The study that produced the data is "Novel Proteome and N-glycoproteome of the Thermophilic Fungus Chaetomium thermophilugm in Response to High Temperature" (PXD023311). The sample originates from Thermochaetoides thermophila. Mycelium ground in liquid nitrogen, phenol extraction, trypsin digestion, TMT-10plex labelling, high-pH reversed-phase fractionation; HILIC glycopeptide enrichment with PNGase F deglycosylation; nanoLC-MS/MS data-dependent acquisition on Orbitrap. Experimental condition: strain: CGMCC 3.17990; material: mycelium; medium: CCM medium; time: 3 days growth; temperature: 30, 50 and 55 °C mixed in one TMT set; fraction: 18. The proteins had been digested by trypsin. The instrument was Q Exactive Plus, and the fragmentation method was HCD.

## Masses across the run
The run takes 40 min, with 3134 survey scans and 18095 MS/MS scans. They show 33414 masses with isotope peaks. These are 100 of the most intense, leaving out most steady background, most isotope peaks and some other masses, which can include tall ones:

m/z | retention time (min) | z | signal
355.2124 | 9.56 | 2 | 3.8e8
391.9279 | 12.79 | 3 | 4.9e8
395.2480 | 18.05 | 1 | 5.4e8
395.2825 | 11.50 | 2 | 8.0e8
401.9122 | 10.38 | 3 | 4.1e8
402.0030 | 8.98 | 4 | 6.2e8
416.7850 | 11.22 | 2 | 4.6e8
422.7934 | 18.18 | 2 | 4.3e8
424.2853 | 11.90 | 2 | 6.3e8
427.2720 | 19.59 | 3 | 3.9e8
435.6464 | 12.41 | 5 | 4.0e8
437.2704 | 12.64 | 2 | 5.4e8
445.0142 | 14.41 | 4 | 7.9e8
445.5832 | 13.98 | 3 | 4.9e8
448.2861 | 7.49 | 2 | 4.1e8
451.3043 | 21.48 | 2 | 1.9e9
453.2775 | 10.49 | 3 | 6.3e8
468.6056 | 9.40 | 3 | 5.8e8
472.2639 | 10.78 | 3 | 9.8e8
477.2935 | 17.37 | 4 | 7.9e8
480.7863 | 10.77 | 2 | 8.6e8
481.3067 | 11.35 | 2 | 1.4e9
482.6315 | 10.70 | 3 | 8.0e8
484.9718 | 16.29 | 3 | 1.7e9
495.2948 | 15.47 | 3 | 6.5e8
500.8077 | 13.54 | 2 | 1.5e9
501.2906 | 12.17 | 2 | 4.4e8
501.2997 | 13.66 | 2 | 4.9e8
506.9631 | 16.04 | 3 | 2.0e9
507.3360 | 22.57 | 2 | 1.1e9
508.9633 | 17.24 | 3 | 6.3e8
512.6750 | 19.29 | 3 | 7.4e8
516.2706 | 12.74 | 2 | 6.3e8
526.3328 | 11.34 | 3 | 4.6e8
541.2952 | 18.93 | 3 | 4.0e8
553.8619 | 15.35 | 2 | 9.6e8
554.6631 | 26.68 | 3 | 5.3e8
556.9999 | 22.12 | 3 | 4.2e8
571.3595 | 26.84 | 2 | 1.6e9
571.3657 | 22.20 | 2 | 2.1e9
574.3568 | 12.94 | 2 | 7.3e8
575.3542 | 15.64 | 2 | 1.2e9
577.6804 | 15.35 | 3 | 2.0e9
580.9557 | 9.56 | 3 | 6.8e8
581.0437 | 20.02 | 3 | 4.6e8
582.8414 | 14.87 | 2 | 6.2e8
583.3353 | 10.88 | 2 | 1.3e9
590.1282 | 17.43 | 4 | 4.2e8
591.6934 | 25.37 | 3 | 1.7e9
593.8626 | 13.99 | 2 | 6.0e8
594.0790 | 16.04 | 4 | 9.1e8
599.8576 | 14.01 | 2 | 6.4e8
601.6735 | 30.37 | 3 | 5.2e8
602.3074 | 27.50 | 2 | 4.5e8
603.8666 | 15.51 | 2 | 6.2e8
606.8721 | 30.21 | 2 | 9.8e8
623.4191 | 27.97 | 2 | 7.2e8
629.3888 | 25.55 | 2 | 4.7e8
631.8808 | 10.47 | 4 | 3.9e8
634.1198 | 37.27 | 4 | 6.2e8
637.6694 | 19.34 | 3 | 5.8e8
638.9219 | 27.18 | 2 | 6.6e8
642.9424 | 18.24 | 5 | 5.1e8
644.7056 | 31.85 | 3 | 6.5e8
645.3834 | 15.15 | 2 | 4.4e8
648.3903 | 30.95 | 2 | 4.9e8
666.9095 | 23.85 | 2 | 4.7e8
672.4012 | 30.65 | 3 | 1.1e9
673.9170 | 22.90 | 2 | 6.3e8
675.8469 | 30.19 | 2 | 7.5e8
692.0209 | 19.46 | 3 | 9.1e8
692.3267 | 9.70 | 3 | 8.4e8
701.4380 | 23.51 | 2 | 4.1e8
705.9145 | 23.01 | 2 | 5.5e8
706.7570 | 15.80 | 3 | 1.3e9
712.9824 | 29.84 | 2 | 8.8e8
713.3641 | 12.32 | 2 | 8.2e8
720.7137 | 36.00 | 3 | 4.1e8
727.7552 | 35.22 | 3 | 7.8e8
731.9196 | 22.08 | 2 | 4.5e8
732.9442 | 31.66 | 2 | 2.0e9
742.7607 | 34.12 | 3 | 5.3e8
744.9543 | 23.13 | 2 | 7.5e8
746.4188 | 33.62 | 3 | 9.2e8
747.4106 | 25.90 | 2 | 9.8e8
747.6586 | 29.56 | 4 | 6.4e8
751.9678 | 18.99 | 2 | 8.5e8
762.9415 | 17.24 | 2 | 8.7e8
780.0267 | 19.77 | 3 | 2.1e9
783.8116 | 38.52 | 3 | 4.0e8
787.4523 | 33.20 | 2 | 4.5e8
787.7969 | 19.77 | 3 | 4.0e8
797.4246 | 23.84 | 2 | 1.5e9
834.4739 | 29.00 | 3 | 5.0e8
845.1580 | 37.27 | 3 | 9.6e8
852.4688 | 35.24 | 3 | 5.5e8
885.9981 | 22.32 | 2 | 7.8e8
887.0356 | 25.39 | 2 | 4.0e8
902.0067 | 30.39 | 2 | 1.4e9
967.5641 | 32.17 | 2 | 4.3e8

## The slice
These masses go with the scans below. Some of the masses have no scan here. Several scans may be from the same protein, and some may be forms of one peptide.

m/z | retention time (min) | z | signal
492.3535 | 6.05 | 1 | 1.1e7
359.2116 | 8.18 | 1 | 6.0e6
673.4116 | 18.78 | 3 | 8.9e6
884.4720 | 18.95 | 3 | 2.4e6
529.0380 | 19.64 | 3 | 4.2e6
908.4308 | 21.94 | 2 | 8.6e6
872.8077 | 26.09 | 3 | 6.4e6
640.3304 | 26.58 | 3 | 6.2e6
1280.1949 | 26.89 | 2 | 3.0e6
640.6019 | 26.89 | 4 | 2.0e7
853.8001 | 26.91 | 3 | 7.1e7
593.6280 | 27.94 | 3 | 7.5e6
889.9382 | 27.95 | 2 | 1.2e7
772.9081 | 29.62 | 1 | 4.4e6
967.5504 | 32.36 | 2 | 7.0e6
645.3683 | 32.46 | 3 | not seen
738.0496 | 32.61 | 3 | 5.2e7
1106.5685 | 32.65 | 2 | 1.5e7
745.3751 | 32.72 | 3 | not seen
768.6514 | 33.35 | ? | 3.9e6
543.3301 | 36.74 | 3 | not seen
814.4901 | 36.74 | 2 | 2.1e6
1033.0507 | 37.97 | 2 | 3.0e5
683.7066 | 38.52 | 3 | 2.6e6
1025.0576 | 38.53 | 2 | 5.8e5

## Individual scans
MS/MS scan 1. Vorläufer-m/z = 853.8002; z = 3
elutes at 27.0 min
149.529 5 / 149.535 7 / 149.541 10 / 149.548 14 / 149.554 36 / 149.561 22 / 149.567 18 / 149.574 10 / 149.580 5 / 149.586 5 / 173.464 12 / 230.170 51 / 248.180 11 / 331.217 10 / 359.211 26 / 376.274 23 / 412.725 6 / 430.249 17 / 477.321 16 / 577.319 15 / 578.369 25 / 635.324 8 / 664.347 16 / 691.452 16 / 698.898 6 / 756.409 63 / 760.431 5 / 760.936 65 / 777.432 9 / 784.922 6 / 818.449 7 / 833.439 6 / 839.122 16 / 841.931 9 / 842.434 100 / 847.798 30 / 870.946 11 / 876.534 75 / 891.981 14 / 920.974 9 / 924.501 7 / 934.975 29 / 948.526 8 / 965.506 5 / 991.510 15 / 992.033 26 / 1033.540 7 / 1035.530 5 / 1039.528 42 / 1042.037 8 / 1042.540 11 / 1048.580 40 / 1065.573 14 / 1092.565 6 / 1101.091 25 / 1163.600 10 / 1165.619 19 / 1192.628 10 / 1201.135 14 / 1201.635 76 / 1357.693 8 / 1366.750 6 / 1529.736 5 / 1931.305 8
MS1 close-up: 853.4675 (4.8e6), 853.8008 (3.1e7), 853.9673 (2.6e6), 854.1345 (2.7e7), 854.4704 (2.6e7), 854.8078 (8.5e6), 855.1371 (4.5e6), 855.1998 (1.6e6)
Putative IDs:
1. [+229.1629]-EAFSLFDK[+229.1629]DGDGQITTK[+229.1629] 99%
Source protein: Calmodulin (CTHT_0067840, G0SGW8, Chaetomium thermophilum)
Annotated peaks:
- 842.434: b11++
- 876.534: y6
- 760.936: y10++
- 756.409: b9++
- 230.170: whole tag
- 1039.528: b7
- 1048.580: y8
- 847.798: precursor-H2O+++
- 934.975: b13++
- 992.033: y14++
- 359.211: b1
- 578.369: y3
- 1101.091: y16++
- 376.274: y1
- 430.249: b2
- 664.347: b4
- 477.321: y2
- 691.452: y4
- 577.319: b3
- 991.510: b14++
- 1065.573: y15++
- 891.981: y12++
- 1042.540: b15++ isotope
- 870.946: b12++
- 331.217: a1
- 1163.600: y9
- 777.432: b5
- 948.526: y13++
- 1042.037: b15++
- 818.449: y11++
- 924.501: b6
- 1092.565: b16++
- 784.922: b10++
- 698.898: b8++

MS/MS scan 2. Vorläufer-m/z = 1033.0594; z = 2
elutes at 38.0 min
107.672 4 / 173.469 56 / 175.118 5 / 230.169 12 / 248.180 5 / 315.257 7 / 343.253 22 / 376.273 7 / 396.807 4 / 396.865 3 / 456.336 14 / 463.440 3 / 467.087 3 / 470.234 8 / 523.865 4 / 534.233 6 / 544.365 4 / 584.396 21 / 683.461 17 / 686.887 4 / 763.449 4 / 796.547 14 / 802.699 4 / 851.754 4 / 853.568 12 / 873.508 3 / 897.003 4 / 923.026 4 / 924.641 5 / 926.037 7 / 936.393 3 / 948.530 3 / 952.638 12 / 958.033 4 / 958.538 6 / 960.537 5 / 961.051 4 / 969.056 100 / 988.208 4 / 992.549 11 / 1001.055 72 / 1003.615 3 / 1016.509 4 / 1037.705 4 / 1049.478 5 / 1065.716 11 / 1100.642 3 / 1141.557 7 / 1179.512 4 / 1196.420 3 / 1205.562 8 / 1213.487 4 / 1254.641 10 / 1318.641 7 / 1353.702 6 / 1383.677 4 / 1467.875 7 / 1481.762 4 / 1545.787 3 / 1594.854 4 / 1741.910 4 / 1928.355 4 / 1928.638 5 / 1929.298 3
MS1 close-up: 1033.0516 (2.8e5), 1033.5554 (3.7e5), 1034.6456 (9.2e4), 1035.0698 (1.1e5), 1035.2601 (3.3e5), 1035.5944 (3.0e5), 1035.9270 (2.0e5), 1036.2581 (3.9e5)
Putative IDs:
1. [+229.1629]-LIQVLGVLMGVDM[+15.9949]EM[+15.9949]R 85%
2. [+229.1629]-LIQVLGVLM[+15.9949]GVDM[+15.9949]EMR 5%
3. [+229.1629]-LIQVLGVLM[+15.9949]GVDMEM[+15.9949]R 5%
These differ only in where the modification sits.
Source protein: Putative heat shock protein (CTHT_0055270, G0SBY8, Chaetomium thermophilum)
Annotated peaks, assuming the first:
- 1001.055: precursor-CH4SO++
- 343.253: b1
- 584.396: b3
- 683.461: b4
- 796.547: b5
- 456.336: b2
- 230.169: whole tag
- 952.638: b7
- 853.568: b6
- 1065.716: b8
- 1205.562: y11-CH4SO
- 1467.875: b12
- 1318.641: y12-CH4SO
- 315.257: a1
- 534.233: y4-CH4SO
- 1049.478: y9-CH4SO
- 175.118: y1
- 924.641: a7
- 936.393: y8-CH4SO

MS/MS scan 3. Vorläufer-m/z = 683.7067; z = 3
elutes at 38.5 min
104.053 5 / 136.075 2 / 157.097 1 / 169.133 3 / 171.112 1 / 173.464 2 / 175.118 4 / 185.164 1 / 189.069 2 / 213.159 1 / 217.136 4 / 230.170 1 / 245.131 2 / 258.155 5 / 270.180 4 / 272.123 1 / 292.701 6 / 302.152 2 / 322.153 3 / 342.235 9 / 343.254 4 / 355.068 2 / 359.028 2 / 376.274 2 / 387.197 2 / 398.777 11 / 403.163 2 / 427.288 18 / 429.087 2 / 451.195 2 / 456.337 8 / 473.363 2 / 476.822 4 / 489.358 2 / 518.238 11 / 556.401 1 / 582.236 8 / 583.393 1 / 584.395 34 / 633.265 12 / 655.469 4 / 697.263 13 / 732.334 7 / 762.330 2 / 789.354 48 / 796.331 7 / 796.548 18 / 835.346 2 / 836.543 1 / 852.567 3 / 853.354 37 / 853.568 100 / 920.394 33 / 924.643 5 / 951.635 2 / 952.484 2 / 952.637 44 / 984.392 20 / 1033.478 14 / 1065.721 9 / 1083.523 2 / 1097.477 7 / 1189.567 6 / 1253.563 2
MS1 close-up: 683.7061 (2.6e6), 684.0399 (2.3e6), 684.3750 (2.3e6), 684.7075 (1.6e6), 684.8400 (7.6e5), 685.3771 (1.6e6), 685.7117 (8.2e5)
Compared with scan 2, this peptide measures about 16.01 Da lighter. Recurring here: scan 2's b1, b2, b3, b5, b6, b7, b8 and y1.
Putative IDs:
1. [+229.1629]-LIQVLGVLMGVDMEM[+15.9949]R 99%
Source protein: Putative heat shock protein (CTHT_0055270, G0SBY8, Chaetomium thermophilum)
Annotated peaks:
- 853.568: b6
- 789.354: y7-CH4SO
- 952.637: b7
- 853.354: y7
- 584.395: b3
- 920.394: y8-CH4SO
- 984.392: y8
- 796.548: b5
- 1033.478: y9-CH4SO
- 697.263: y5
- 633.265: y5-CH4SO
- 518.238: y4-CH4SO
- 1065.721: b8
- 582.236: y4
- 456.337: b2
- 732.334: y6-CH4SO
- 1097.477: y9
- 796.331: y6
- 1189.567: y11-CH4SO
- 924.643: a7
- 258.155: y2-CH4SO
- 104.053: M immonium
- 217.136: internal-LM-CO
- 270.180: internal-VLG
- 343.254: b1
- 175.118: y1
- 322.153: y2
- 1253.563: y11
- 451.195: y3
- 245.131: internal-LM
- 189.069: internal-MG
- 835.346: y7-H2O
- 302.152: internal-LMG
- 403.163: internal-MGVD
- 387.197: y3-CH4SO
- 157.097: internal-GV
- 213.159: internal-VL
- 556.401: a3
- 171.112: internal-LG
- 185.164: internal-VL-CO
- 230.170: whole tag
- 836.543: b6-NH3
- 272.123: internal-GVD

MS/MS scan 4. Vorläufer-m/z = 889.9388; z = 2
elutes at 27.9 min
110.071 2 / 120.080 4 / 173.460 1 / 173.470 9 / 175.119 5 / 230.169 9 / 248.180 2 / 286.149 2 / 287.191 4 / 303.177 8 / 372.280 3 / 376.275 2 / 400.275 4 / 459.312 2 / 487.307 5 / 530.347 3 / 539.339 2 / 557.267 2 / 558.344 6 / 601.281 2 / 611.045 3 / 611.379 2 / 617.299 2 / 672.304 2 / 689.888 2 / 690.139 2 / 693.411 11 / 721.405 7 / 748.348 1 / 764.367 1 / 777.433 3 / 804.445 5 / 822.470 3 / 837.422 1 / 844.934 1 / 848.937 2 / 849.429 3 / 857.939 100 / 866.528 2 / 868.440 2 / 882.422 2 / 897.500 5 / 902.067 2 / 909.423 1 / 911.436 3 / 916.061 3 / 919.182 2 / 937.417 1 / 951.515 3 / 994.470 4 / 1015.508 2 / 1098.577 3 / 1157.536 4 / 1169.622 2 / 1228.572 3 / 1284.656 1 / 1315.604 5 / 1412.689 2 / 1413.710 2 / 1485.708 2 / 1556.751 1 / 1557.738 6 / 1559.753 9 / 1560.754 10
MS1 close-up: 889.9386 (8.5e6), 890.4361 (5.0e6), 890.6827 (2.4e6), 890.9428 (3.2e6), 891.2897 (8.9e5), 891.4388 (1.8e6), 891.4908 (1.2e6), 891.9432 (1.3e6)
Putative IDs:
1. [+229.1629]-GLSAYM[+15.9949]FFANEQR 99%
Source protein: Non-histone chromosomal protein 6 (CTHT_0010300, G0S0K1, Chaetomium thermophilum)
Annotated peaks:
- 857.939: precursor-CH4SO++
- 693.411: a5
- 230.169: whole tag
- 303.177: y2
- 721.405: b5
- 558.344: b4
- 487.307: b3
- 1315.604: y11-CH4SO
- 804.445: b6-CH4SO
- 175.119: y1
- 400.275: b2
- 120.080: F immonium
- 287.191: b1
- 1157.536: y9-CH4SO
- 994.470: y8-CH4SO
- 951.515: b7-CH4SO
- 372.280: a2
- 911.436: y7
- 530.347: a4
- 1228.572: y10-CH4SO
- 1098.577: b8-CH4SO
- 1169.622: b9-CH4SO
- 1015.508: b7
- 617.299: y5
- 868.440: b6
- 286.149: y2-NH3
- 459.312: a3
- 764.367: y6

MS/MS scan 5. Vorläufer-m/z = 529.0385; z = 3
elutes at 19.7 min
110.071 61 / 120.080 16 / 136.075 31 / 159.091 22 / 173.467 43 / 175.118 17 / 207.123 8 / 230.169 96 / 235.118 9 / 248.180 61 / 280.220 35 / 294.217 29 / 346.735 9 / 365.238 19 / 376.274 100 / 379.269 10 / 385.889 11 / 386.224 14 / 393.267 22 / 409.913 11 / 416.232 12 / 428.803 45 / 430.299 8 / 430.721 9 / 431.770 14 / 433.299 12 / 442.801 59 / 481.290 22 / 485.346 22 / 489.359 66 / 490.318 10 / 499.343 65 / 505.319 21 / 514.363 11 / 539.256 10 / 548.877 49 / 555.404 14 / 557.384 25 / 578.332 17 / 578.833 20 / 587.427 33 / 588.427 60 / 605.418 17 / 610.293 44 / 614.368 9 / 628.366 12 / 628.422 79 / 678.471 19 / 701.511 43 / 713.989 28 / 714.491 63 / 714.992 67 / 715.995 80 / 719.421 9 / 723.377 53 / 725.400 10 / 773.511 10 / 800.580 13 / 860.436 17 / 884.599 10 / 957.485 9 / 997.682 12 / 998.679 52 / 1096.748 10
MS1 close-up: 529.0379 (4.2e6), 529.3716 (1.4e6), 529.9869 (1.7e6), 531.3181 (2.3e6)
Putative IDs:
1. [+229.1629]-K[+229.1629]PTVIVIK[+229.1629] 99%
Source protein: UBX domain-containing protein 2 (CTHT_0013080, G0S1C2, Chaetomium thermophilum)
Annotated peaks:
- 376.274: y1
- 230.169: whole tag
- 489.359: y2
- 499.343: b5++
- 588.427: y3
- 442.801: b4++
- 998.679: y7
- 548.877: b6++
- 701.511: y4
- 587.427: b1
- 294.217: b1++
- 393.267: b3++
- 605.418: b7++
- 800.580: y5
- 997.682: b5
- 1096.748: b6
- 884.599: b4

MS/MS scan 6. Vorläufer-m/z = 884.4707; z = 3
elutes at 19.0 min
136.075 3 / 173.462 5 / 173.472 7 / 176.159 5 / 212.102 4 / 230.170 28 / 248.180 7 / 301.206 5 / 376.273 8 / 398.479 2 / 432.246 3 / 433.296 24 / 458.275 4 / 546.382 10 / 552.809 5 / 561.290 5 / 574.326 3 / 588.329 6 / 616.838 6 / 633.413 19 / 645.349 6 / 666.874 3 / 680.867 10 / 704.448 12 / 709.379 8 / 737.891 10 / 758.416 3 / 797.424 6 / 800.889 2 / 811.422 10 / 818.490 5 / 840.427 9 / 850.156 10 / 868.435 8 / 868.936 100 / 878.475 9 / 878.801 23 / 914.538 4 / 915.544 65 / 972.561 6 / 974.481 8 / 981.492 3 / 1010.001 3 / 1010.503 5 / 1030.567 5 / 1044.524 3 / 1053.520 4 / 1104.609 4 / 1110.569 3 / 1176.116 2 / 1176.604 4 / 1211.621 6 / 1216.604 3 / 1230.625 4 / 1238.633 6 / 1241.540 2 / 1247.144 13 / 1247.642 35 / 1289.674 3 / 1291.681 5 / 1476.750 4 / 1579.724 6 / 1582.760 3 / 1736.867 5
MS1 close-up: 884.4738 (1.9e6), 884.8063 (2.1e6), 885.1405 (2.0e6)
Putative IDs:
1. [+229.1629]-AMEK[+229.1629]E[+57.0215]AGGAGGFDPNASIGK[+229.1629] 85%
Source protein: Putative heat shock protein (CTHT_0055270, G0SBY8, Chaetomium thermophilum)
Annotated peaks:
- 868.936: b13++
- 915.544: y7
- 230.170: whole tag
- 433.296: y2
- 878.801: precursor-NH3+++
- 633.413: y4
- 704.448: y5
- 680.867: b9++
- 811.422: b12++
- 737.891: b11++
- 546.382: y3
- 878.475: precursor-H2O+++
- 974.481: b15++
- 709.379: b10++
- 376.273: y1
- 588.329: b6++
- 645.349: b8++
- 616.838: b7++
- 1030.567: y8
- 301.206: b1
- 1010.503: b16++ isotope
- 1736.867: b13
- 561.290: b3
- 552.809: b5++
- 818.490: y6
- 1291.681: y11
- 458.275: y7++
- 1053.520: b17++
- 1476.750: y14
- 1104.609: b5
- 212.102: internal-PN
- 1044.524: b17-H2O++
- 1010.001: b16++
- 432.246: b2
- 1176.116: y19++

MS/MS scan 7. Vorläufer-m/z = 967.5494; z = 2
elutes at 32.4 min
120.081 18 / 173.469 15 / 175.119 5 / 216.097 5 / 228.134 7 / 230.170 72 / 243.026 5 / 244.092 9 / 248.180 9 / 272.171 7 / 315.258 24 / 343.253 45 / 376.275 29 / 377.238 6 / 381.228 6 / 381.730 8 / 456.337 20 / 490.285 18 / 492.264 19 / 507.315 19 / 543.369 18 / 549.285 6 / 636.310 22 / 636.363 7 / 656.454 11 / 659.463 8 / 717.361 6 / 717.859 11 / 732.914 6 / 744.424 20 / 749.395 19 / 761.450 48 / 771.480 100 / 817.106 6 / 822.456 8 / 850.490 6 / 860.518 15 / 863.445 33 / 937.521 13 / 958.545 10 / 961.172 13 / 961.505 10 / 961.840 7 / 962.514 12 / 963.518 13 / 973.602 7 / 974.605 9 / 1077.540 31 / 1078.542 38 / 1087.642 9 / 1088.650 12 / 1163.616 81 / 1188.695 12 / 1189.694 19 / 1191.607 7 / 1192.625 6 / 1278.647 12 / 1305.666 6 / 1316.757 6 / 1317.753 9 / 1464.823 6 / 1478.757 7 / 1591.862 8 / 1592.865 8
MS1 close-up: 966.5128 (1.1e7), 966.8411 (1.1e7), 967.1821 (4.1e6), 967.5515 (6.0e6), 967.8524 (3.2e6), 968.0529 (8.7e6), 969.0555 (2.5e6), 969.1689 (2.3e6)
Putative IDs:
1. [+229.1629]-ILSLDPESTLEMK[+229.1629] 99%
Source protein: Pre-mRNA-splicing factor RSE1 (CTHT_0024090, G0S5A2, Chaetomium thermophilum)
Annotated peaks:
- 771.480: b5
- 1163.616: y8
- 230.170: whole tag
- 343.253: b1
- 376.275: y1
- 315.258: a1
- 456.337: b2
- 507.315: y2
- 543.369: b3
- 490.285: y2-NH3
- 937.521: y6
- 1278.647: y9
- 656.454: b4
- 958.545: precursor-H2O++
- 636.363: y3
- 1478.757: y11
- 850.490: y5

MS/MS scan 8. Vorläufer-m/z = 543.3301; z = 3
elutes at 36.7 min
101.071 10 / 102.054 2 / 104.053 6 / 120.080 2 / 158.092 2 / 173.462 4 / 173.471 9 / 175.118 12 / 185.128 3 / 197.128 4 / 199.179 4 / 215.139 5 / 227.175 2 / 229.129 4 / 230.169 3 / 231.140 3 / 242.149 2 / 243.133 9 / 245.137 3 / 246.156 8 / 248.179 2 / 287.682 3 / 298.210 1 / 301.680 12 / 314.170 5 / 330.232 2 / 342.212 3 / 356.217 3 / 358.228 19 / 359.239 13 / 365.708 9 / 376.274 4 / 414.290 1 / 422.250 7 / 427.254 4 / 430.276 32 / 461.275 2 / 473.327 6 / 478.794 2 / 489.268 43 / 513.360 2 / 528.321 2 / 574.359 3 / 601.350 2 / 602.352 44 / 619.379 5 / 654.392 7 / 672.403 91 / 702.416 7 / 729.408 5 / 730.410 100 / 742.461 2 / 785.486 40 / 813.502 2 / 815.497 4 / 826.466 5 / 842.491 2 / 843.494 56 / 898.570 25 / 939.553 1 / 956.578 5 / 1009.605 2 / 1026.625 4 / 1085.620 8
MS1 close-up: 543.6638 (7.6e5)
Putative IDs:
1. [+229.1629]-QMLQLIELAIAR 99%
Source protein: PHD-type domain-containing protein (CTHT_0014220, G0S1N3, Chaetomium thermophilum)
Annotated peaks:
- 730.410: b4
- 672.403: y6
- 843.494: b5
- 602.352: b3
- 489.268: b2
- 785.486: y7
- 430.276: y4
- 898.570: y8
- 358.228: b1
- 359.239: y3
- 175.118: y1
- 101.071: Q immonium
- 243.133: internal-IE
- 1085.620: b7
- 246.156: y2
- 654.392: y6-H2O
- 702.416: a4
- 104.053: M immonium
- 956.578: b6
- 215.139: internal-IE-CO
- 826.466: b5-NH3
- 314.170: internal-ELA
- 229.129: y2-NH3
- 427.254: internal-IELA
- 1026.625: y9
- 199.179: internal-LI-CO
- 815.497: a5
- 185.128: internal-LA
- 230.169: whole tag
- 574.359: a3
- 356.217: internal-LIE
- 342.212: y3-NH3
- 461.275: a2
- 227.175: internal-LI
- 1009.605: y9-NH3
- 158.092: y1-NH3
- 242.149: internal-LQ
- 102.054: E immonium
- 330.232: a1
- 298.210: internal-LAI
- 939.553: b6-NH3

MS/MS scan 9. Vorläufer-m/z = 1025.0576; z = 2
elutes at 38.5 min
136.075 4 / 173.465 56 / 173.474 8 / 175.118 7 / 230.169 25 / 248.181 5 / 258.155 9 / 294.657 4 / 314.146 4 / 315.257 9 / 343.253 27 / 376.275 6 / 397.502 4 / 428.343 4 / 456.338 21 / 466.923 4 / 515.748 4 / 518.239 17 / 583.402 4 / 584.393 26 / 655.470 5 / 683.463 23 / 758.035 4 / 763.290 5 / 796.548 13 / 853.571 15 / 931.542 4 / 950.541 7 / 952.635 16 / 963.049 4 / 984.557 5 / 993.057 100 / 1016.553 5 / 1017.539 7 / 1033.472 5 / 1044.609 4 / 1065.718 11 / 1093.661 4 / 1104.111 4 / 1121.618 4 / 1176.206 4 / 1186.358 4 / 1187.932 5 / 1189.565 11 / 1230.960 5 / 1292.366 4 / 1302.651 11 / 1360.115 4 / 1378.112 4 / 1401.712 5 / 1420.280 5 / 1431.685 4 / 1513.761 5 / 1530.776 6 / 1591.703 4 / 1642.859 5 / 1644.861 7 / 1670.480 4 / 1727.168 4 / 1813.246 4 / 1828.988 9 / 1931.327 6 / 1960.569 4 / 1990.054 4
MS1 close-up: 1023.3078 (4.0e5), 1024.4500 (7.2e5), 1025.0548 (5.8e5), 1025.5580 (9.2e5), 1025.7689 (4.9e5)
Putative IDs:
1. [+229.1629]-LIQVLGVLMGVDM[+15.9949]EMR 35%
2. [+229.1629]-LIQVLGVLM[+15.9949]GVDMEMR 35%
3. [+229.1629]-LIQVLGVLMGVDMEM[+15.9949]R 30%
These differ only in where the modification sits.
Source protein: Putative heat shock protein (CTHT_0055270, G0SBY8, Chaetomium thermophilum)
Annotated peaks, assuming the first:
- 993.057: precursor-CH4SO++
- 343.253: b1
- 584.393: b3
- 230.169: whole tag
- 683.463: b4
- 456.338: b2
- 518.239: y4-CH4SO
- 952.635: b7
- 853.571: b6
- 796.548: b5
- 1189.565: y11-CH4SO
- 1065.718: b8
- 1302.651: y12-CH4SO
- 315.257: a1
- 175.118: y1
- 1033.472: y9-CH4SO
- 655.470: a4
- 1642.859: y15-CH4SO
- 1401.712: y13-CH4SO
- 428.343: a2

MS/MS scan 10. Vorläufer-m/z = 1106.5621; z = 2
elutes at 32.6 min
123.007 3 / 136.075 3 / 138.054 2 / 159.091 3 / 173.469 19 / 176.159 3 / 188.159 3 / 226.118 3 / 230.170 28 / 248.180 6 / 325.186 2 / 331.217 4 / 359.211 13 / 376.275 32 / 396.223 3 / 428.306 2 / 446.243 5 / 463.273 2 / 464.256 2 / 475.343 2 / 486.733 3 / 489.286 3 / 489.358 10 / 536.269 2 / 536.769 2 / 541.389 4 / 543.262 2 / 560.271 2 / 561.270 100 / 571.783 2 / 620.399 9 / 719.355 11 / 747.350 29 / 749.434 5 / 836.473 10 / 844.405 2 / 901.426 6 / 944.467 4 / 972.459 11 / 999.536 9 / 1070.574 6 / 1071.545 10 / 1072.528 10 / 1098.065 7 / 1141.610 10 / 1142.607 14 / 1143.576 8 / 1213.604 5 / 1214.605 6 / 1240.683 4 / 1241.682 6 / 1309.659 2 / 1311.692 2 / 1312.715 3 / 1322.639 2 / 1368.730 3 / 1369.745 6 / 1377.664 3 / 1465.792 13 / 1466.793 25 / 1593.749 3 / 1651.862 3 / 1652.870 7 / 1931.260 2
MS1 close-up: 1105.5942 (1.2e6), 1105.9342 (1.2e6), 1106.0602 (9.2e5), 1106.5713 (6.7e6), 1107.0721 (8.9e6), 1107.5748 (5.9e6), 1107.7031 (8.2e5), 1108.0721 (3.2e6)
Putative IDs:
1. [+229.1629]-ESDWPGAVAAYSEMIK[+229.1629] 90%
Source protein: Putative heat shock protein (CTHT_0055270, G0SBY8, Chaetomium thermophilum)
Annotated peaks:
- 561.270: b3
- 376.275: y1
- 747.350: b4
- 230.170: whole tag
- 1142.607: y8 isotope
- 359.211: b1
- 1465.792: y12
- 972.459: b7
- 719.355: a4
- 836.473: y5
- 1141.610: y8
- 489.358: y2
- 999.536: y6
- 620.399: y3
- 1098.065: precursor-NH3++
- 1241.682: y9 isotope
- 901.426: b6
- 1214.605: b10 isotope
- 1070.574: y7
- 1213.604: b10
- 749.434: y4
- 446.243: b2
- 944.467: a7
- 1240.683: y9
- 331.217: a1
- 226.118: internal-PGA
- 136.075: Y immonium
- 159.091: W immonium
- 396.223: internal-PGAVA
- 1651.862: y13
- 1368.730: y11
- 844.405: b5
- 325.186: internal-PGAV
- 543.262: b3-H2O

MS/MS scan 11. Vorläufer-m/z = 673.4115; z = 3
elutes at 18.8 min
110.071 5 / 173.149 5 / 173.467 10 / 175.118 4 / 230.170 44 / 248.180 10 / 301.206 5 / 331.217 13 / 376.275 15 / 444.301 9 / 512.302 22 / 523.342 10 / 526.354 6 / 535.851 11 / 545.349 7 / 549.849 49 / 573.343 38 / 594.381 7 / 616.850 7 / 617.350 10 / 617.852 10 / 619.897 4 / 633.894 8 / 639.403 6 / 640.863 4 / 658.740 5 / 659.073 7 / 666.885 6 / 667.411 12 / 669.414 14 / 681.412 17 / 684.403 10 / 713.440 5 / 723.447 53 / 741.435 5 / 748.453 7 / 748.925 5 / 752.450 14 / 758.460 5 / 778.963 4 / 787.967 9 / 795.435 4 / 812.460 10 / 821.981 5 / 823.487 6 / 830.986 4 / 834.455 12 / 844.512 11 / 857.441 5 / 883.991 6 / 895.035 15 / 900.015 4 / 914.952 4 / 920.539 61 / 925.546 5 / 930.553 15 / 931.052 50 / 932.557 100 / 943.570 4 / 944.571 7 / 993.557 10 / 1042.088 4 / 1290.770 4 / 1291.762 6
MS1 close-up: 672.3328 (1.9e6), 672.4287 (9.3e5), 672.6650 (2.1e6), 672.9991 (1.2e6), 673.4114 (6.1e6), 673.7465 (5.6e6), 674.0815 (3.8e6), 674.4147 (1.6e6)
Putative IDs:
1. [+229.1629]-TLEPAK[+229.1629]PAASAFK[+229.1629] 99%
Source protein: mRNA export factor GLE1 (GLE1, G0S7F3, Chaetomium thermophilum)
Annotated peaks:
- 920.539: y7
- 723.447: y10++
- 549.849: b6++
- 230.170: whole tag
- 573.343: b3
- 681.412: y4
- 376.275: y1
- 752.450: y5
- 669.414: b9++
- 331.217: b1
- 667.411: precursor-H2O+++
- 844.512: y12++
- 523.342: y2
- 444.301: b2
- 787.967: y11++
- 633.894: b8++
- 748.453: b11++
- 594.381: y3
- 545.349: a3
- 823.487: y6
- 639.403: y8++
- 526.354: internal-PAK[+229.1629]
- 713.440: a5
- 741.435: b5
- 821.981: b12++
- 778.963: y11-H2O++
Further peaks fit a co-eluting peptide: [+229.1629]-APNPPPSPRPTTPQVIQGPIIER, 4+, precursor 673.63. Ions: y1 175.118, b3 512.302, y6 684.403, y7 812.460, y8 925.546

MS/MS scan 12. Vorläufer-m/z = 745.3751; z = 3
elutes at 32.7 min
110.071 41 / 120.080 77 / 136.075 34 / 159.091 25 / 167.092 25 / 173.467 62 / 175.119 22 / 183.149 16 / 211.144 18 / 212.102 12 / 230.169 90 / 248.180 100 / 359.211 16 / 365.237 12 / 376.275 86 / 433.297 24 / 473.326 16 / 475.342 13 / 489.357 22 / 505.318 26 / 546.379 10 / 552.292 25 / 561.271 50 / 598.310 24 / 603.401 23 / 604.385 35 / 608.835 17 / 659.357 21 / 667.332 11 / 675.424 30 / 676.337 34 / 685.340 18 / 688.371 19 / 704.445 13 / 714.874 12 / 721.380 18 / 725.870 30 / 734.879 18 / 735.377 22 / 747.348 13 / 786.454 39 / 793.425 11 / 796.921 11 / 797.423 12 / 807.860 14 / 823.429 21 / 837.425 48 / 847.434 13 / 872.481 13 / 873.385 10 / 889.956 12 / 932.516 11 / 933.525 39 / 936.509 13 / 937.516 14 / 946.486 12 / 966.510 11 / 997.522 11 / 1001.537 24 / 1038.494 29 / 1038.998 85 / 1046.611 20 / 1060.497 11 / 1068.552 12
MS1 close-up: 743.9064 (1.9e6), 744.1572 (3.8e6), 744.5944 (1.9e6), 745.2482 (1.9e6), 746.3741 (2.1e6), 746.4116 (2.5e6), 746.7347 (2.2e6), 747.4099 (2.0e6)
Putative IDs:
1. [+229.1629]-ESDWPGAVAAYSEMIK[+229.1629] + a sodium ion in place of a proton (+21.982 Da) (site open) 35%
Source protein: Putative heat shock protein (CTHT_0055270, G0SBY8, Chaetomium thermophilum), if the peptide is right
Annotated peaks:
- 230.169: whole tag
- 376.275: y1
- 561.271: b3
- 837.425: y13++
- 136.075: Y immonium
- 159.091: W immonium
- 489.357: y2
- 735.377: y12-H2O++
- 359.211: b1
- 747.348: b4

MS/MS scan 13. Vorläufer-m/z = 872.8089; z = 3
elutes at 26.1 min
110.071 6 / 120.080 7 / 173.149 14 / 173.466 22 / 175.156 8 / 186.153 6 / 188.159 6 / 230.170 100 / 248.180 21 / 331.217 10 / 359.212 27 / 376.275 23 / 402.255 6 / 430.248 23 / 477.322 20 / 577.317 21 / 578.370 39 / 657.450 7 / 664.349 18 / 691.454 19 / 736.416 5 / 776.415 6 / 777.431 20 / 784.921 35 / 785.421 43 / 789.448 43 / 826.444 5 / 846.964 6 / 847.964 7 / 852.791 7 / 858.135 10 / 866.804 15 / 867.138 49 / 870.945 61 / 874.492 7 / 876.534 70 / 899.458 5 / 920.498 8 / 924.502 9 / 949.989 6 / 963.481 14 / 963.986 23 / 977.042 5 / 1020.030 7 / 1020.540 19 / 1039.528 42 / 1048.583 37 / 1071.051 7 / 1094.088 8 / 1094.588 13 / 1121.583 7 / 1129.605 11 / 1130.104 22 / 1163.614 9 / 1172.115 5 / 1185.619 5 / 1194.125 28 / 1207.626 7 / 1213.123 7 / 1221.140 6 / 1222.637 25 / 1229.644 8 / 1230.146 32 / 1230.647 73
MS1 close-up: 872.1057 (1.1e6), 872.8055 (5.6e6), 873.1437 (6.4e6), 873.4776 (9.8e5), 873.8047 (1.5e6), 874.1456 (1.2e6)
Against scan 1, this peptide measures about 57.03 Da heavier. Recurring here: scan 1's b6, b7, y1, y2, y3, y4, y6 and y8. Moved by the same mass, divided by the ion's charge: that scan's b9++ to 784.921, b11++ to 870.945, b12++ to 899.458, b13++ to 963.481, b14++ to 1020.030.
Putative IDs:
1. [+229.1629]-EAFSLFDK[+229.1629]D[+57.0215]GDGQITTK[+229.1629] 70%
Source protein: Calmodulin (CTHT_0067840, G0SGW8, Chaetomium thermophilum), if the peptide is right
Annotated peaks:
- 230.170: whole tag
- 876.534: y6
- 870.945: b11++
- 867.138: precursor-NH3+++
- 785.421: b9++ isotope
- 789.448: y10++
- 1039.528: b7
- 578.370: y3
- 1048.583: y8
- 784.921: b9++
- 359.212: b1
- 376.275: y1
- 430.248: b2
- 963.986: b13++ isotope
- 1130.104: y16++ isotope
- 577.317: b3
- 777.431: b5
- 477.322: y2
- 691.454: y4
- 664.349: b4
- 866.804: precursor-H2O+++
- 963.481: b13++
- 1094.588: y15++ isotope
- 1129.605: y16++
- 331.217: a1
- 924.502: b6
- 1094.088: y15++
- 920.498: y12++
- 1020.030: b14++
- 120.080: F immonium
- 846.964: y11++
- 402.255: a2
- 899.458: b12++
- 977.042: y13++

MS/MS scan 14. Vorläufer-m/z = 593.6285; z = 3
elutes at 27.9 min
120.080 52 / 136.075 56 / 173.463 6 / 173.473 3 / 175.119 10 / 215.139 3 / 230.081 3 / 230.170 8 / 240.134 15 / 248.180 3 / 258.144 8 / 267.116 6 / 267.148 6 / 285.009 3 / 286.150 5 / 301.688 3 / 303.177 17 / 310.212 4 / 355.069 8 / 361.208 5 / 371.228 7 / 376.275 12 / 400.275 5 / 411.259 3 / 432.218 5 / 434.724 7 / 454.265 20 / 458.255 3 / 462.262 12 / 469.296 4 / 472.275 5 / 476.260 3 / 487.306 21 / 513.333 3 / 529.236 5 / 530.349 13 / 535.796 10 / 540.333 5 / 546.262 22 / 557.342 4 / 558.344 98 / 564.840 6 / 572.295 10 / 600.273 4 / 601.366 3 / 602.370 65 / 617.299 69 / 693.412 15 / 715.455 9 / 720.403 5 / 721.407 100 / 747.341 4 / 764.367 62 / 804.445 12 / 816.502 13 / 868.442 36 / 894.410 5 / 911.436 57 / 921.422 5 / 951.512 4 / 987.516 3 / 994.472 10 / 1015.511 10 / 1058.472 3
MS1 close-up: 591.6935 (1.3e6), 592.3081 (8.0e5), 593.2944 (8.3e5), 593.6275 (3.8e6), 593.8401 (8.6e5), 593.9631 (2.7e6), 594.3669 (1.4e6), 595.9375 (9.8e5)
The same neutral mass as scan 4, in a different charge state and at about the same time. The peaks in common include scan 4's b5, b6, b7, y1, y2, y5, y6 and y7.
Putative IDs:
1. [+229.1629]-GLSAYM[+15.9949]FFANEQR 99%
Source protein: Non-histone chromosomal protein 6 (CTHT_0010300, G0S0K1, Chaetomium thermophilum)
Annotated peaks:
- 721.407: b5
- 558.344: b4
- 617.299: y5
- 764.367: y6
- 911.436: y7
- 136.075: Y immonium
- 120.080: F immonium
- 868.442: b6
- 546.262: y4
- 487.306: b3
- 303.177: y2
- 693.412: a5
- 530.349: a4
- 804.445: b6-CH4SO
- 572.295: precursor-CH4SO+++
- 175.119: y1
- 1015.511: b7
- 994.472: y8-CH4SO
- 230.170: whole tag
- 400.275: b2
- 540.333: b4-H2O
- 894.410: y7-NH3
- 286.150: y2-NH3
- 432.218: y3
- 529.236: y4-NH3
- 469.296: b3-H2O
- 747.341: y6-NH3
- 600.273: y5-NH3
- 951.512: b7-CH4SO
- 1058.472: y8
- 987.516: a7

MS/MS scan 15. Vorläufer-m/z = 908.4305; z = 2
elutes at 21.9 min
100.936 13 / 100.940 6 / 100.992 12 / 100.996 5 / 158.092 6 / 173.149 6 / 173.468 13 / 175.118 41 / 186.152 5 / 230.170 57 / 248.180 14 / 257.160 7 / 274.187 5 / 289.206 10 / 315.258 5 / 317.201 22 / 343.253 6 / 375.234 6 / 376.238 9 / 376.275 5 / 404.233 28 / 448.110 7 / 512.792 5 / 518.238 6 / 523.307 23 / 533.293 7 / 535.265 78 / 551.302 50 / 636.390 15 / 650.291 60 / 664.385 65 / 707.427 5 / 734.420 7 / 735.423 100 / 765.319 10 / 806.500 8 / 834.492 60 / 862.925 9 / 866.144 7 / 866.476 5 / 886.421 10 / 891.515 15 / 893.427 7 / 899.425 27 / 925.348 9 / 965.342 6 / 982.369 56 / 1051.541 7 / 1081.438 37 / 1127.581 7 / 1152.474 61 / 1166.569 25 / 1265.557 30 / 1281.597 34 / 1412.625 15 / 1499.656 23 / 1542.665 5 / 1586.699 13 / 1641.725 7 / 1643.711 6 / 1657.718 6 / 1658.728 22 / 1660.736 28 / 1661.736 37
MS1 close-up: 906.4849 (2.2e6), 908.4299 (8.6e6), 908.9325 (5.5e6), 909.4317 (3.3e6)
Putative IDs:
1. [+229.1629]-SSFLAVGC[+57.0215]DDC[+57.0215]TVR 99%
Source protein: Pre-mRNA-splicing factor RSE1 (CTHT_0024090, G0S5A2, Chaetomium thermophilum)
Annotated peaks:
- 735.423: b5
- 535.265: y4
- 664.385: b4
- 1152.474: y10
- 650.291: y5
- 834.492: b6
- 230.170: whole tag
- 982.369: y8
- 551.302: b3
- 175.118: y1
- 1081.438: y9
- 1281.597: b10
- 1265.557: y11
- 404.233: b2
- 899.425: precursor-H2O++
- 1166.569: b9
- 523.307: a3
- 1499.656: y13
- 317.201: b1
- 1412.625: y12
- 891.515: b7
- 636.390: a4
- 289.206: a1
- 765.319: y6
- 376.238: a2
- 925.348: y7
- 806.500: a6
- 448.110: internal-GC[+57.0215]DD
- 1051.541: b8
- 533.293: b3-H2O
- 257.160: y2-NH3
- 965.342: y8-NH3
- 375.234: y3
- 158.092: y1-NH3
- 518.238: y4-NH3
- 274.187: y2
- 707.427: a5
- 1542.665: b12

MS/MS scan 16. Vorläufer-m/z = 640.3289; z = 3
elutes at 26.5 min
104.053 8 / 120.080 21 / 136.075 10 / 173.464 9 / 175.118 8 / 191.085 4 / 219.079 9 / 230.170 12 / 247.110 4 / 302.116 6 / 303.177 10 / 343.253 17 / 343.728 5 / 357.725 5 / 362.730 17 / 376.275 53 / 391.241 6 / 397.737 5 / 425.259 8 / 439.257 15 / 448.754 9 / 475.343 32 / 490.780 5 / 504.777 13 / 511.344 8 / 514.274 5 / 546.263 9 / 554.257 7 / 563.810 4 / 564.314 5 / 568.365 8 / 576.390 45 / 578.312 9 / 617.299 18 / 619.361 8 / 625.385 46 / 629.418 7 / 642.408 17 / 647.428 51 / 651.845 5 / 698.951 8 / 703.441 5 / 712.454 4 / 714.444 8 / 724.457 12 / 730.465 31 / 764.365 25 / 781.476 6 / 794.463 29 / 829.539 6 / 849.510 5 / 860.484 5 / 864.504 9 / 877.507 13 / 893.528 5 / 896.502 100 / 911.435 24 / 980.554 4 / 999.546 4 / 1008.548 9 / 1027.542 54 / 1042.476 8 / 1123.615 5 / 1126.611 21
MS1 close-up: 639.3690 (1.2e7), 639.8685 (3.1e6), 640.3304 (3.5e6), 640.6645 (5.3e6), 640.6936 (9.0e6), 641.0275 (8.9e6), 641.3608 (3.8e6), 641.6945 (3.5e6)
Relative to scan 14, this peptide measures about 140.10 Da heavier. The peaks in common include that scan's y1, y2, y4, y5, y6 and y7. Moved by the same mass: that scan's b6 to 1008.548 (b7 here).
Putative IDs:
1. [+229.1629]-RGLSAYMFFANEQR 99%
Source protein: Non-histone chromosomal protein 6 (CTHT_0010300, G0S0K1, Chaetomium thermophilum)
Annotated peaks:
- 764.365: y6
- 911.435: y7
- 120.080: F immonium
- 617.299: y5
- 439.257: b6++
- 877.507: b6
- 504.777: b7++
- 230.170: whole tag
- 303.177: y2
- 136.075: Y immonium
- 578.312: b8++
- 1008.548: b7
- 546.263: y4
- 1042.476: y8
- 714.444: b5
- 104.053: M immonium
- 175.118: y1
- 651.845: b9++
- 849.510: a6
- 860.484: b6-NH3
- 357.725: b5++
- 980.554: a7

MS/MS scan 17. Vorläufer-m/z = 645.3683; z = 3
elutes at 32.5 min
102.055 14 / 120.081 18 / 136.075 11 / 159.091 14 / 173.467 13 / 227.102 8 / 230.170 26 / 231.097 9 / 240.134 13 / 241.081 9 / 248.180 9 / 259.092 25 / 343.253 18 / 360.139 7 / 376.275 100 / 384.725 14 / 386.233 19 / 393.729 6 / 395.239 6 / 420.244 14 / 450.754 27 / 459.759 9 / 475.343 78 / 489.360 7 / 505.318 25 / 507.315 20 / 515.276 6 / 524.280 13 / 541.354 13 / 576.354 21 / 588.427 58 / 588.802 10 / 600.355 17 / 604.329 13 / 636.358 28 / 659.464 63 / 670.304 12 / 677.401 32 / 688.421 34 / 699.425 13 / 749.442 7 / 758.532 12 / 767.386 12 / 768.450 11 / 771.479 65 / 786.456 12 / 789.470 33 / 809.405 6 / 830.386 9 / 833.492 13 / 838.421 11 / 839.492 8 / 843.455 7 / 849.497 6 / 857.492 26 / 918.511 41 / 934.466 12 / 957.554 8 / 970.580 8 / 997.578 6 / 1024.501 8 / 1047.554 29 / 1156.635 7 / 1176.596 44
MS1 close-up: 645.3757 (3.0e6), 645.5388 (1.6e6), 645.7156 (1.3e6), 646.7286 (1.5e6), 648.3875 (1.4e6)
The same neutral mass as scan 7, in a different charge state and at about the same time. Shared peaks include that scan's b1, b5, y1, y2 and y3.
Putative IDs:
1. [+229.1629]-ILSLDPESTLEMK[+229.1629] 99%
Source protein: Pre-mRNA-splicing factor RSE1 (CTHT_0024090, G0S5A2, Chaetomium thermophilum)
Annotated peaks:
- 376.275: y1
- 771.479: b5
- 636.358: y3
- 230.170: whole tag
- 507.315: y2
- 343.253: b1
- 102.055: E immonium
- 749.442: y4
- 997.578: b7
Further peaks fit a co-eluting peptide: [+229.1629]-VAEAVSALEGVTAEK[+229.1629], 3+, precursor 644.71. Ions: y2 505.318, y3 576.354, b4 600.355, y4 677.401, b5 699.425, b6 786.456, y6 833.492, b7 857.492, b8 970.580, b10 1156.635

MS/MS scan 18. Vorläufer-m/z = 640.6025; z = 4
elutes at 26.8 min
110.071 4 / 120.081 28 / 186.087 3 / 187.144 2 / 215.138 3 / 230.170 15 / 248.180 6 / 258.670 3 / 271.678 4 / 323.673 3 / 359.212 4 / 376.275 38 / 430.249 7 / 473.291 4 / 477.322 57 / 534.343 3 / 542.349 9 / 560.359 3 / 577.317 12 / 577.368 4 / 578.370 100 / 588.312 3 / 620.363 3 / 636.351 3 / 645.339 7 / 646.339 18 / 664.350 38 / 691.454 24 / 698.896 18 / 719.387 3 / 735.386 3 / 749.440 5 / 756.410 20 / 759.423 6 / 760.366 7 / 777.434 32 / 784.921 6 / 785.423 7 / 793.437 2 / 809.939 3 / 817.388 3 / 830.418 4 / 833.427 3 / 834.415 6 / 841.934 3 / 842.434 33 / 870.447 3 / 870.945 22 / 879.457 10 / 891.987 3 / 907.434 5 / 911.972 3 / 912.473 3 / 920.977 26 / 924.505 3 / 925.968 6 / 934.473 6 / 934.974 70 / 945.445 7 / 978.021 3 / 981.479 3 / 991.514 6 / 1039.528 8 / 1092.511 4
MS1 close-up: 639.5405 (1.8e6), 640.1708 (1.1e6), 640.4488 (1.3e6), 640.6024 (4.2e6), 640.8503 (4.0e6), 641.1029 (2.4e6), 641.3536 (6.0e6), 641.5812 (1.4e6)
The same neutral mass as scan 1, at another charge and at about the same time. The peaks in common include that scan's b12++, b13++, b14++, y1, y2, y3, y4 and y12++.
Putative IDs:
1. [+229.1629]-EAFSLFDK[+229.1629]DGDGQITTK[+229.1629] 99%
Source protein: Calmodulin (CTHT_0067840, G0SGW8, Chaetomium thermophilum)
Annotated peaks:
- 578.370: y3
- 934.974: b13++
- 477.322: y2
- 664.350: b4
- 376.275: y1
- 842.434: b11++
- 777.434: b5
- 120.081: F immonium
- 691.454: y4
- 870.945: b12++
- 756.410: b9++
- 646.339: b4-H2O
- 698.896: b8++
- 230.170: whole tag
- 577.317: b3
- 1039.528: b7
- 785.423: b10++ isotope
- 645.339: internal-DK[+229.1629]DG
- 430.249: b2
- 925.968: b13-H2O++
- 784.921: b10++
- 759.423: b5-H2O
- 991.514: b14++
- 749.440: a5
- 359.212: b1
- 473.291: internal-DK[+229.1629]
- 186.087: internal-GQ
- 924.505: b6
- 215.138: internal-IT
- 560.359: y3-H2O
- 891.987: y12++
- 833.427: b11-H2O++
- 620.363: internal-FDK[+229.1629]
- 809.939: y11-NH3++
- 636.351: precursor-NH3++++
- 735.386: internal-FDK[+229.1629]D
- 187.144: internal-IT-CO

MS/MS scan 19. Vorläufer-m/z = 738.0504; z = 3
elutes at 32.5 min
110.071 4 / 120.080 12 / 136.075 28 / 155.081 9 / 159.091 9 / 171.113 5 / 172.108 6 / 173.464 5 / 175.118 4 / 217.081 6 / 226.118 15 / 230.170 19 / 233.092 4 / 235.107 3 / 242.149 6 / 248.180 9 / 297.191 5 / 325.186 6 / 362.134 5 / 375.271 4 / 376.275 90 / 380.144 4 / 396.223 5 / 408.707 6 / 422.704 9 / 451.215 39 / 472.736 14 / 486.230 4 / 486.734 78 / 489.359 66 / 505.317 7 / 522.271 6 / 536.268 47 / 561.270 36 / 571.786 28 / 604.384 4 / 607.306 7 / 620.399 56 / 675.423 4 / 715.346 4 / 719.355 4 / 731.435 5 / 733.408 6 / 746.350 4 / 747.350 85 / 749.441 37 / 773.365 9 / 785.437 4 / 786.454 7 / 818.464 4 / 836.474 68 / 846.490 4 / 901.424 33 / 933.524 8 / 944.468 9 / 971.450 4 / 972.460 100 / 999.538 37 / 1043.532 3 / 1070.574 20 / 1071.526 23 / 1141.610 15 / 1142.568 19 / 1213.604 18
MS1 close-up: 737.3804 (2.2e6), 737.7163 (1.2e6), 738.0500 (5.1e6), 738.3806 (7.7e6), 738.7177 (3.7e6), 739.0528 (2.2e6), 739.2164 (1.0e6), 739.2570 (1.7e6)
The same neutral mass as scan 10, at another charge and at about the same time. Recurring here: scan 10's y1, y2, y3, y4, y5, y6, y7 and y8.
Putative IDs:
1. [+229.1629]-ESDWPGAVAAYSEMIK[+229.1629] 99%
Source protein: Putative heat shock protein (CTHT_0055270, G0SBY8, Chaetomium thermophilum)
Annotated peaks:
- 972.460: b7
- 376.275: y1
- 747.350: b4
- 836.474: y5
- 489.359: y2
- 620.399: y3
- 749.441: y4
- 999.538: y6
- 561.270: b3
- 901.424: b6
- 136.075: Y immonium
- 1071.526: b8
- 1070.574: y7
- 1142.568: b9
- 230.170: whole tag
- 1213.604: b10
- 226.118: internal-PGA
- 1141.610: y8
- 944.468: a7
- 159.091: W immonium
- 155.081: internal-PG
- 325.186: internal-PGAV
- 217.081: internal-SE
- 242.149: internal-AVA
- 171.113: internal-AV
- 362.134: internal-YSE-H2O
- 396.223: internal-PGAVA
- 731.435: y4-H2O
- 719.355: a4
- 818.464: y5-H2O
- 380.144: internal-YSE
- 1043.532: a8
- 235.107: internal-AY
Further peaks fit a co-eluting peptide: [+229.1629]-IVTDGAFLQVDQSAITGESLAVEK[+229.1629], 4+, precursor 738.16. Ions: y2 505.317, y3 604.384, y4 675.423, b6 786.454, b7 933.524

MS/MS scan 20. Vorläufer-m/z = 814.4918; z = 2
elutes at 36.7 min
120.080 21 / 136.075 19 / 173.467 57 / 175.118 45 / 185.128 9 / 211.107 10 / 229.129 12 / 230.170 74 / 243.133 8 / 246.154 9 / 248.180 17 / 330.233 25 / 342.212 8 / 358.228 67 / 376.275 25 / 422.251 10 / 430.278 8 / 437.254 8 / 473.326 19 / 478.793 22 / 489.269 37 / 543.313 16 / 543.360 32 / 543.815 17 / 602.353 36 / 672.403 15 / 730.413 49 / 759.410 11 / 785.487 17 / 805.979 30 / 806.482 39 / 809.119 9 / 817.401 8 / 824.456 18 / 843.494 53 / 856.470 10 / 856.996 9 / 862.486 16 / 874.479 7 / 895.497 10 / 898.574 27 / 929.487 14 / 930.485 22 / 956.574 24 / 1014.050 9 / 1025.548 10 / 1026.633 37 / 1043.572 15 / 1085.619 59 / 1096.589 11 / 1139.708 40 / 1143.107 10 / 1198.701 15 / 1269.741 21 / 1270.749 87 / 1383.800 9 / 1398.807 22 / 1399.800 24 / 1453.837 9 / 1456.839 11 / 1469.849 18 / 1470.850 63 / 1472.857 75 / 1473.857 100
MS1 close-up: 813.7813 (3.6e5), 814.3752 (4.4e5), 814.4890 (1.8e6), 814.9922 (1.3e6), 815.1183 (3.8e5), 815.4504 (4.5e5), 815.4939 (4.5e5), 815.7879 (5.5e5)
The same neutral mass as scan 8, in a different charge state and at about the same time. The peaks in common include that scan's b7, y1, y2, y4, y6, y7, y8 and y9.
Putative IDs:
1. [+229.1629]-QMLQLIELAIAR 99%
Source protein: PHD-type domain-containing protein (CTHT_0014220, G0S1N3, Chaetomium thermophilum)
Annotated peaks:
- 1270.749: y11
- 230.170: whole tag
- 358.228: b1
- 1085.619: b7
- 843.494: b5
- 730.413: b4
- 175.118: y1
- 1139.708: y10
- 806.482: precursor-NH3++ isotope
- 1026.633: y9
- 489.269: b2
- 602.353: b3
- 543.360: y5
- 805.979: precursor-NH3++
- 898.574: y8
- 330.233: a1
- 956.574: b6
- 1269.741: b9
- 785.487: y7
- 1198.701: b8
- 672.403: y6
- 229.129: y2-NH3
- 246.154: y2
- 185.128: internal-LA
- 430.278: y4
- 342.212: y3-NH3
- 243.133: internal-IE

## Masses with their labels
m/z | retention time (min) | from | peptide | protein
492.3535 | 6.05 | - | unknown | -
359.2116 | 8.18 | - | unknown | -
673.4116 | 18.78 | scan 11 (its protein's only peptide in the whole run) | [+229.1629]-TLEPAK[+229.1629]PAASAFK[+229.1629] | GLE1 (rests on one peptide)
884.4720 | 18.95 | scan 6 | [+229.1629]-AMEK[+229.1629]E[+57.0215]AGGAGGFDPNASIGK[+229.1629] | Putative heat shock protein (G0SBY8)
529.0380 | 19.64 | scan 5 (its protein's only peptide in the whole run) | [+229.1629]-K[+229.1629]PTVIVIK[+229.1629] | UBX domain-containing protein 2 (G0S1C2) (rests on one peptide)
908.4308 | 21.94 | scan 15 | [+229.1629]-SSFLAVGC[+57.0215]DDC[+57.0215]TVR | Pre-mRNA-splicing factor RSE1 (G0S5A2)
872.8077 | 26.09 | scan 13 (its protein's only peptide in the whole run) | [+229.1629]-EAFSLFDK[+229.1629]D[+57.0215]GDGQITTK[+229.1629] (uncertain) | Calmodulin (G0SGW8), if the peptide is right (rests on one peptide)
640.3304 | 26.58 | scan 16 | [+229.1629]-RGLSAYMFFANEQR | Non-histone chromosomal protein 6 (G0S0K1)
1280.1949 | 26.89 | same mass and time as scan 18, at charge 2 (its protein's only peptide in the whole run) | [+229.1629]-EAFSLFDK[+229.1629]DGDGQITTK[+229.1629] | Calmodulin (G0SGW8) (rests on one peptide)
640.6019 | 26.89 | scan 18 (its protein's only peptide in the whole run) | [+229.1629]-EAFSLFDK[+229.1629]DGDGQITTK[+229.1629] | Calmodulin (G0SGW8) (rests on one peptide)
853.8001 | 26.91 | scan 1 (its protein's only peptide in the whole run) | [+229.1629]-EAFSLFDK[+229.1629]DGDGQITTK[+229.1629] | Calmodulin (G0SGW8) (rests on one peptide)
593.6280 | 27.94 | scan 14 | [+229.1629]-GLSAYM[+15.9949]FFANEQR | Non-histone chromosomal protein 6 (G0S0K1)
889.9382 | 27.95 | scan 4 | [+229.1629]-GLSAYM[+15.9949]FFANEQR | Non-histone chromosomal protein 6 (G0S0K1)
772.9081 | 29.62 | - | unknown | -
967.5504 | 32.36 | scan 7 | [+229.1629]-ILSLDPESTLEMK[+229.1629] | Pre-mRNA-splicing factor RSE1 (G0S5A2)
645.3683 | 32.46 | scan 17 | [+229.1629]-ILSLDPESTLEMK[+229.1629] | Pre-mRNA-splicing factor RSE1 (G0S5A2)
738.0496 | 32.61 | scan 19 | [+229.1629]-ESDWPGAVAAYSEMIK[+229.1629] | Putative heat shock protein (G0SBY8)
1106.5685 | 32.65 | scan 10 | [+229.1629]-ESDWPGAVAAYSEMIK[+229.1629] | Putative heat shock protein (G0SBY8)
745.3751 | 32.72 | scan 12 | [+229.1629]-ESDWPGAVAAYSEMIK[+229.1629] with a sodium ion in place of a proton (+21.982 Da); the site is not settled (only a guess) | Putative heat shock protein (G0SBY8), if the peptide is right
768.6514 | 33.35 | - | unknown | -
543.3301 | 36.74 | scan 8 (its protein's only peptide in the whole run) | [+229.1629]-QMLQLIELAIAR | PHD-type domain-containing protein (G0S1N3) (rests on one peptide)
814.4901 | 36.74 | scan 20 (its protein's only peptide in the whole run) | [+229.1629]-QMLQLIELAIAR | PHD-type domain-containing protein (G0S1N3) (rests on one peptide)
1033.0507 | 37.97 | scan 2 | [+229.1629]-LIQVLGVLMGVDM[+15.9949]EM[+15.9949]R (site uncertain) | Putative heat shock protein (G0SBY8)
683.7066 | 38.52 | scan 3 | [+229.1629]-LIQVLGVLMGVDMEM[+15.9949]R | Putative heat shock protein (G0SBY8)
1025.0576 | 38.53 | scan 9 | [+229.1629]-LIQVLGVLMGVDM[+15.9949]EMR (site uncertain) | Putative heat shock protein (G0SBY8)

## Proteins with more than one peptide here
- Scans 2, 3, 6, 9, 10 and 19: 3 peptides of Putative heat shock protein (CTHT_0055270, G0SBY8, Chaetomium thermophilum). These scans cover residues 118-137, 186-201 and 404-419 of its 583 residues. Scan 12 may belong here too.
- Scans 4, 14 and 16: 2 peptides of Non-histone chromosomal protein 6 (CTHT_0010300, G0S0K1, Chaetomium thermophilum). These scans cover residues 27-40 of its 104 residues.
- Scans 7, 15 and 17: 2 peptides of Pre-mRNA-splicing factor RSE1 (CTHT_0024090, G0S5A2, Chaetomium thermophilum). These scans cover residues 621-647 of its 1213 residues.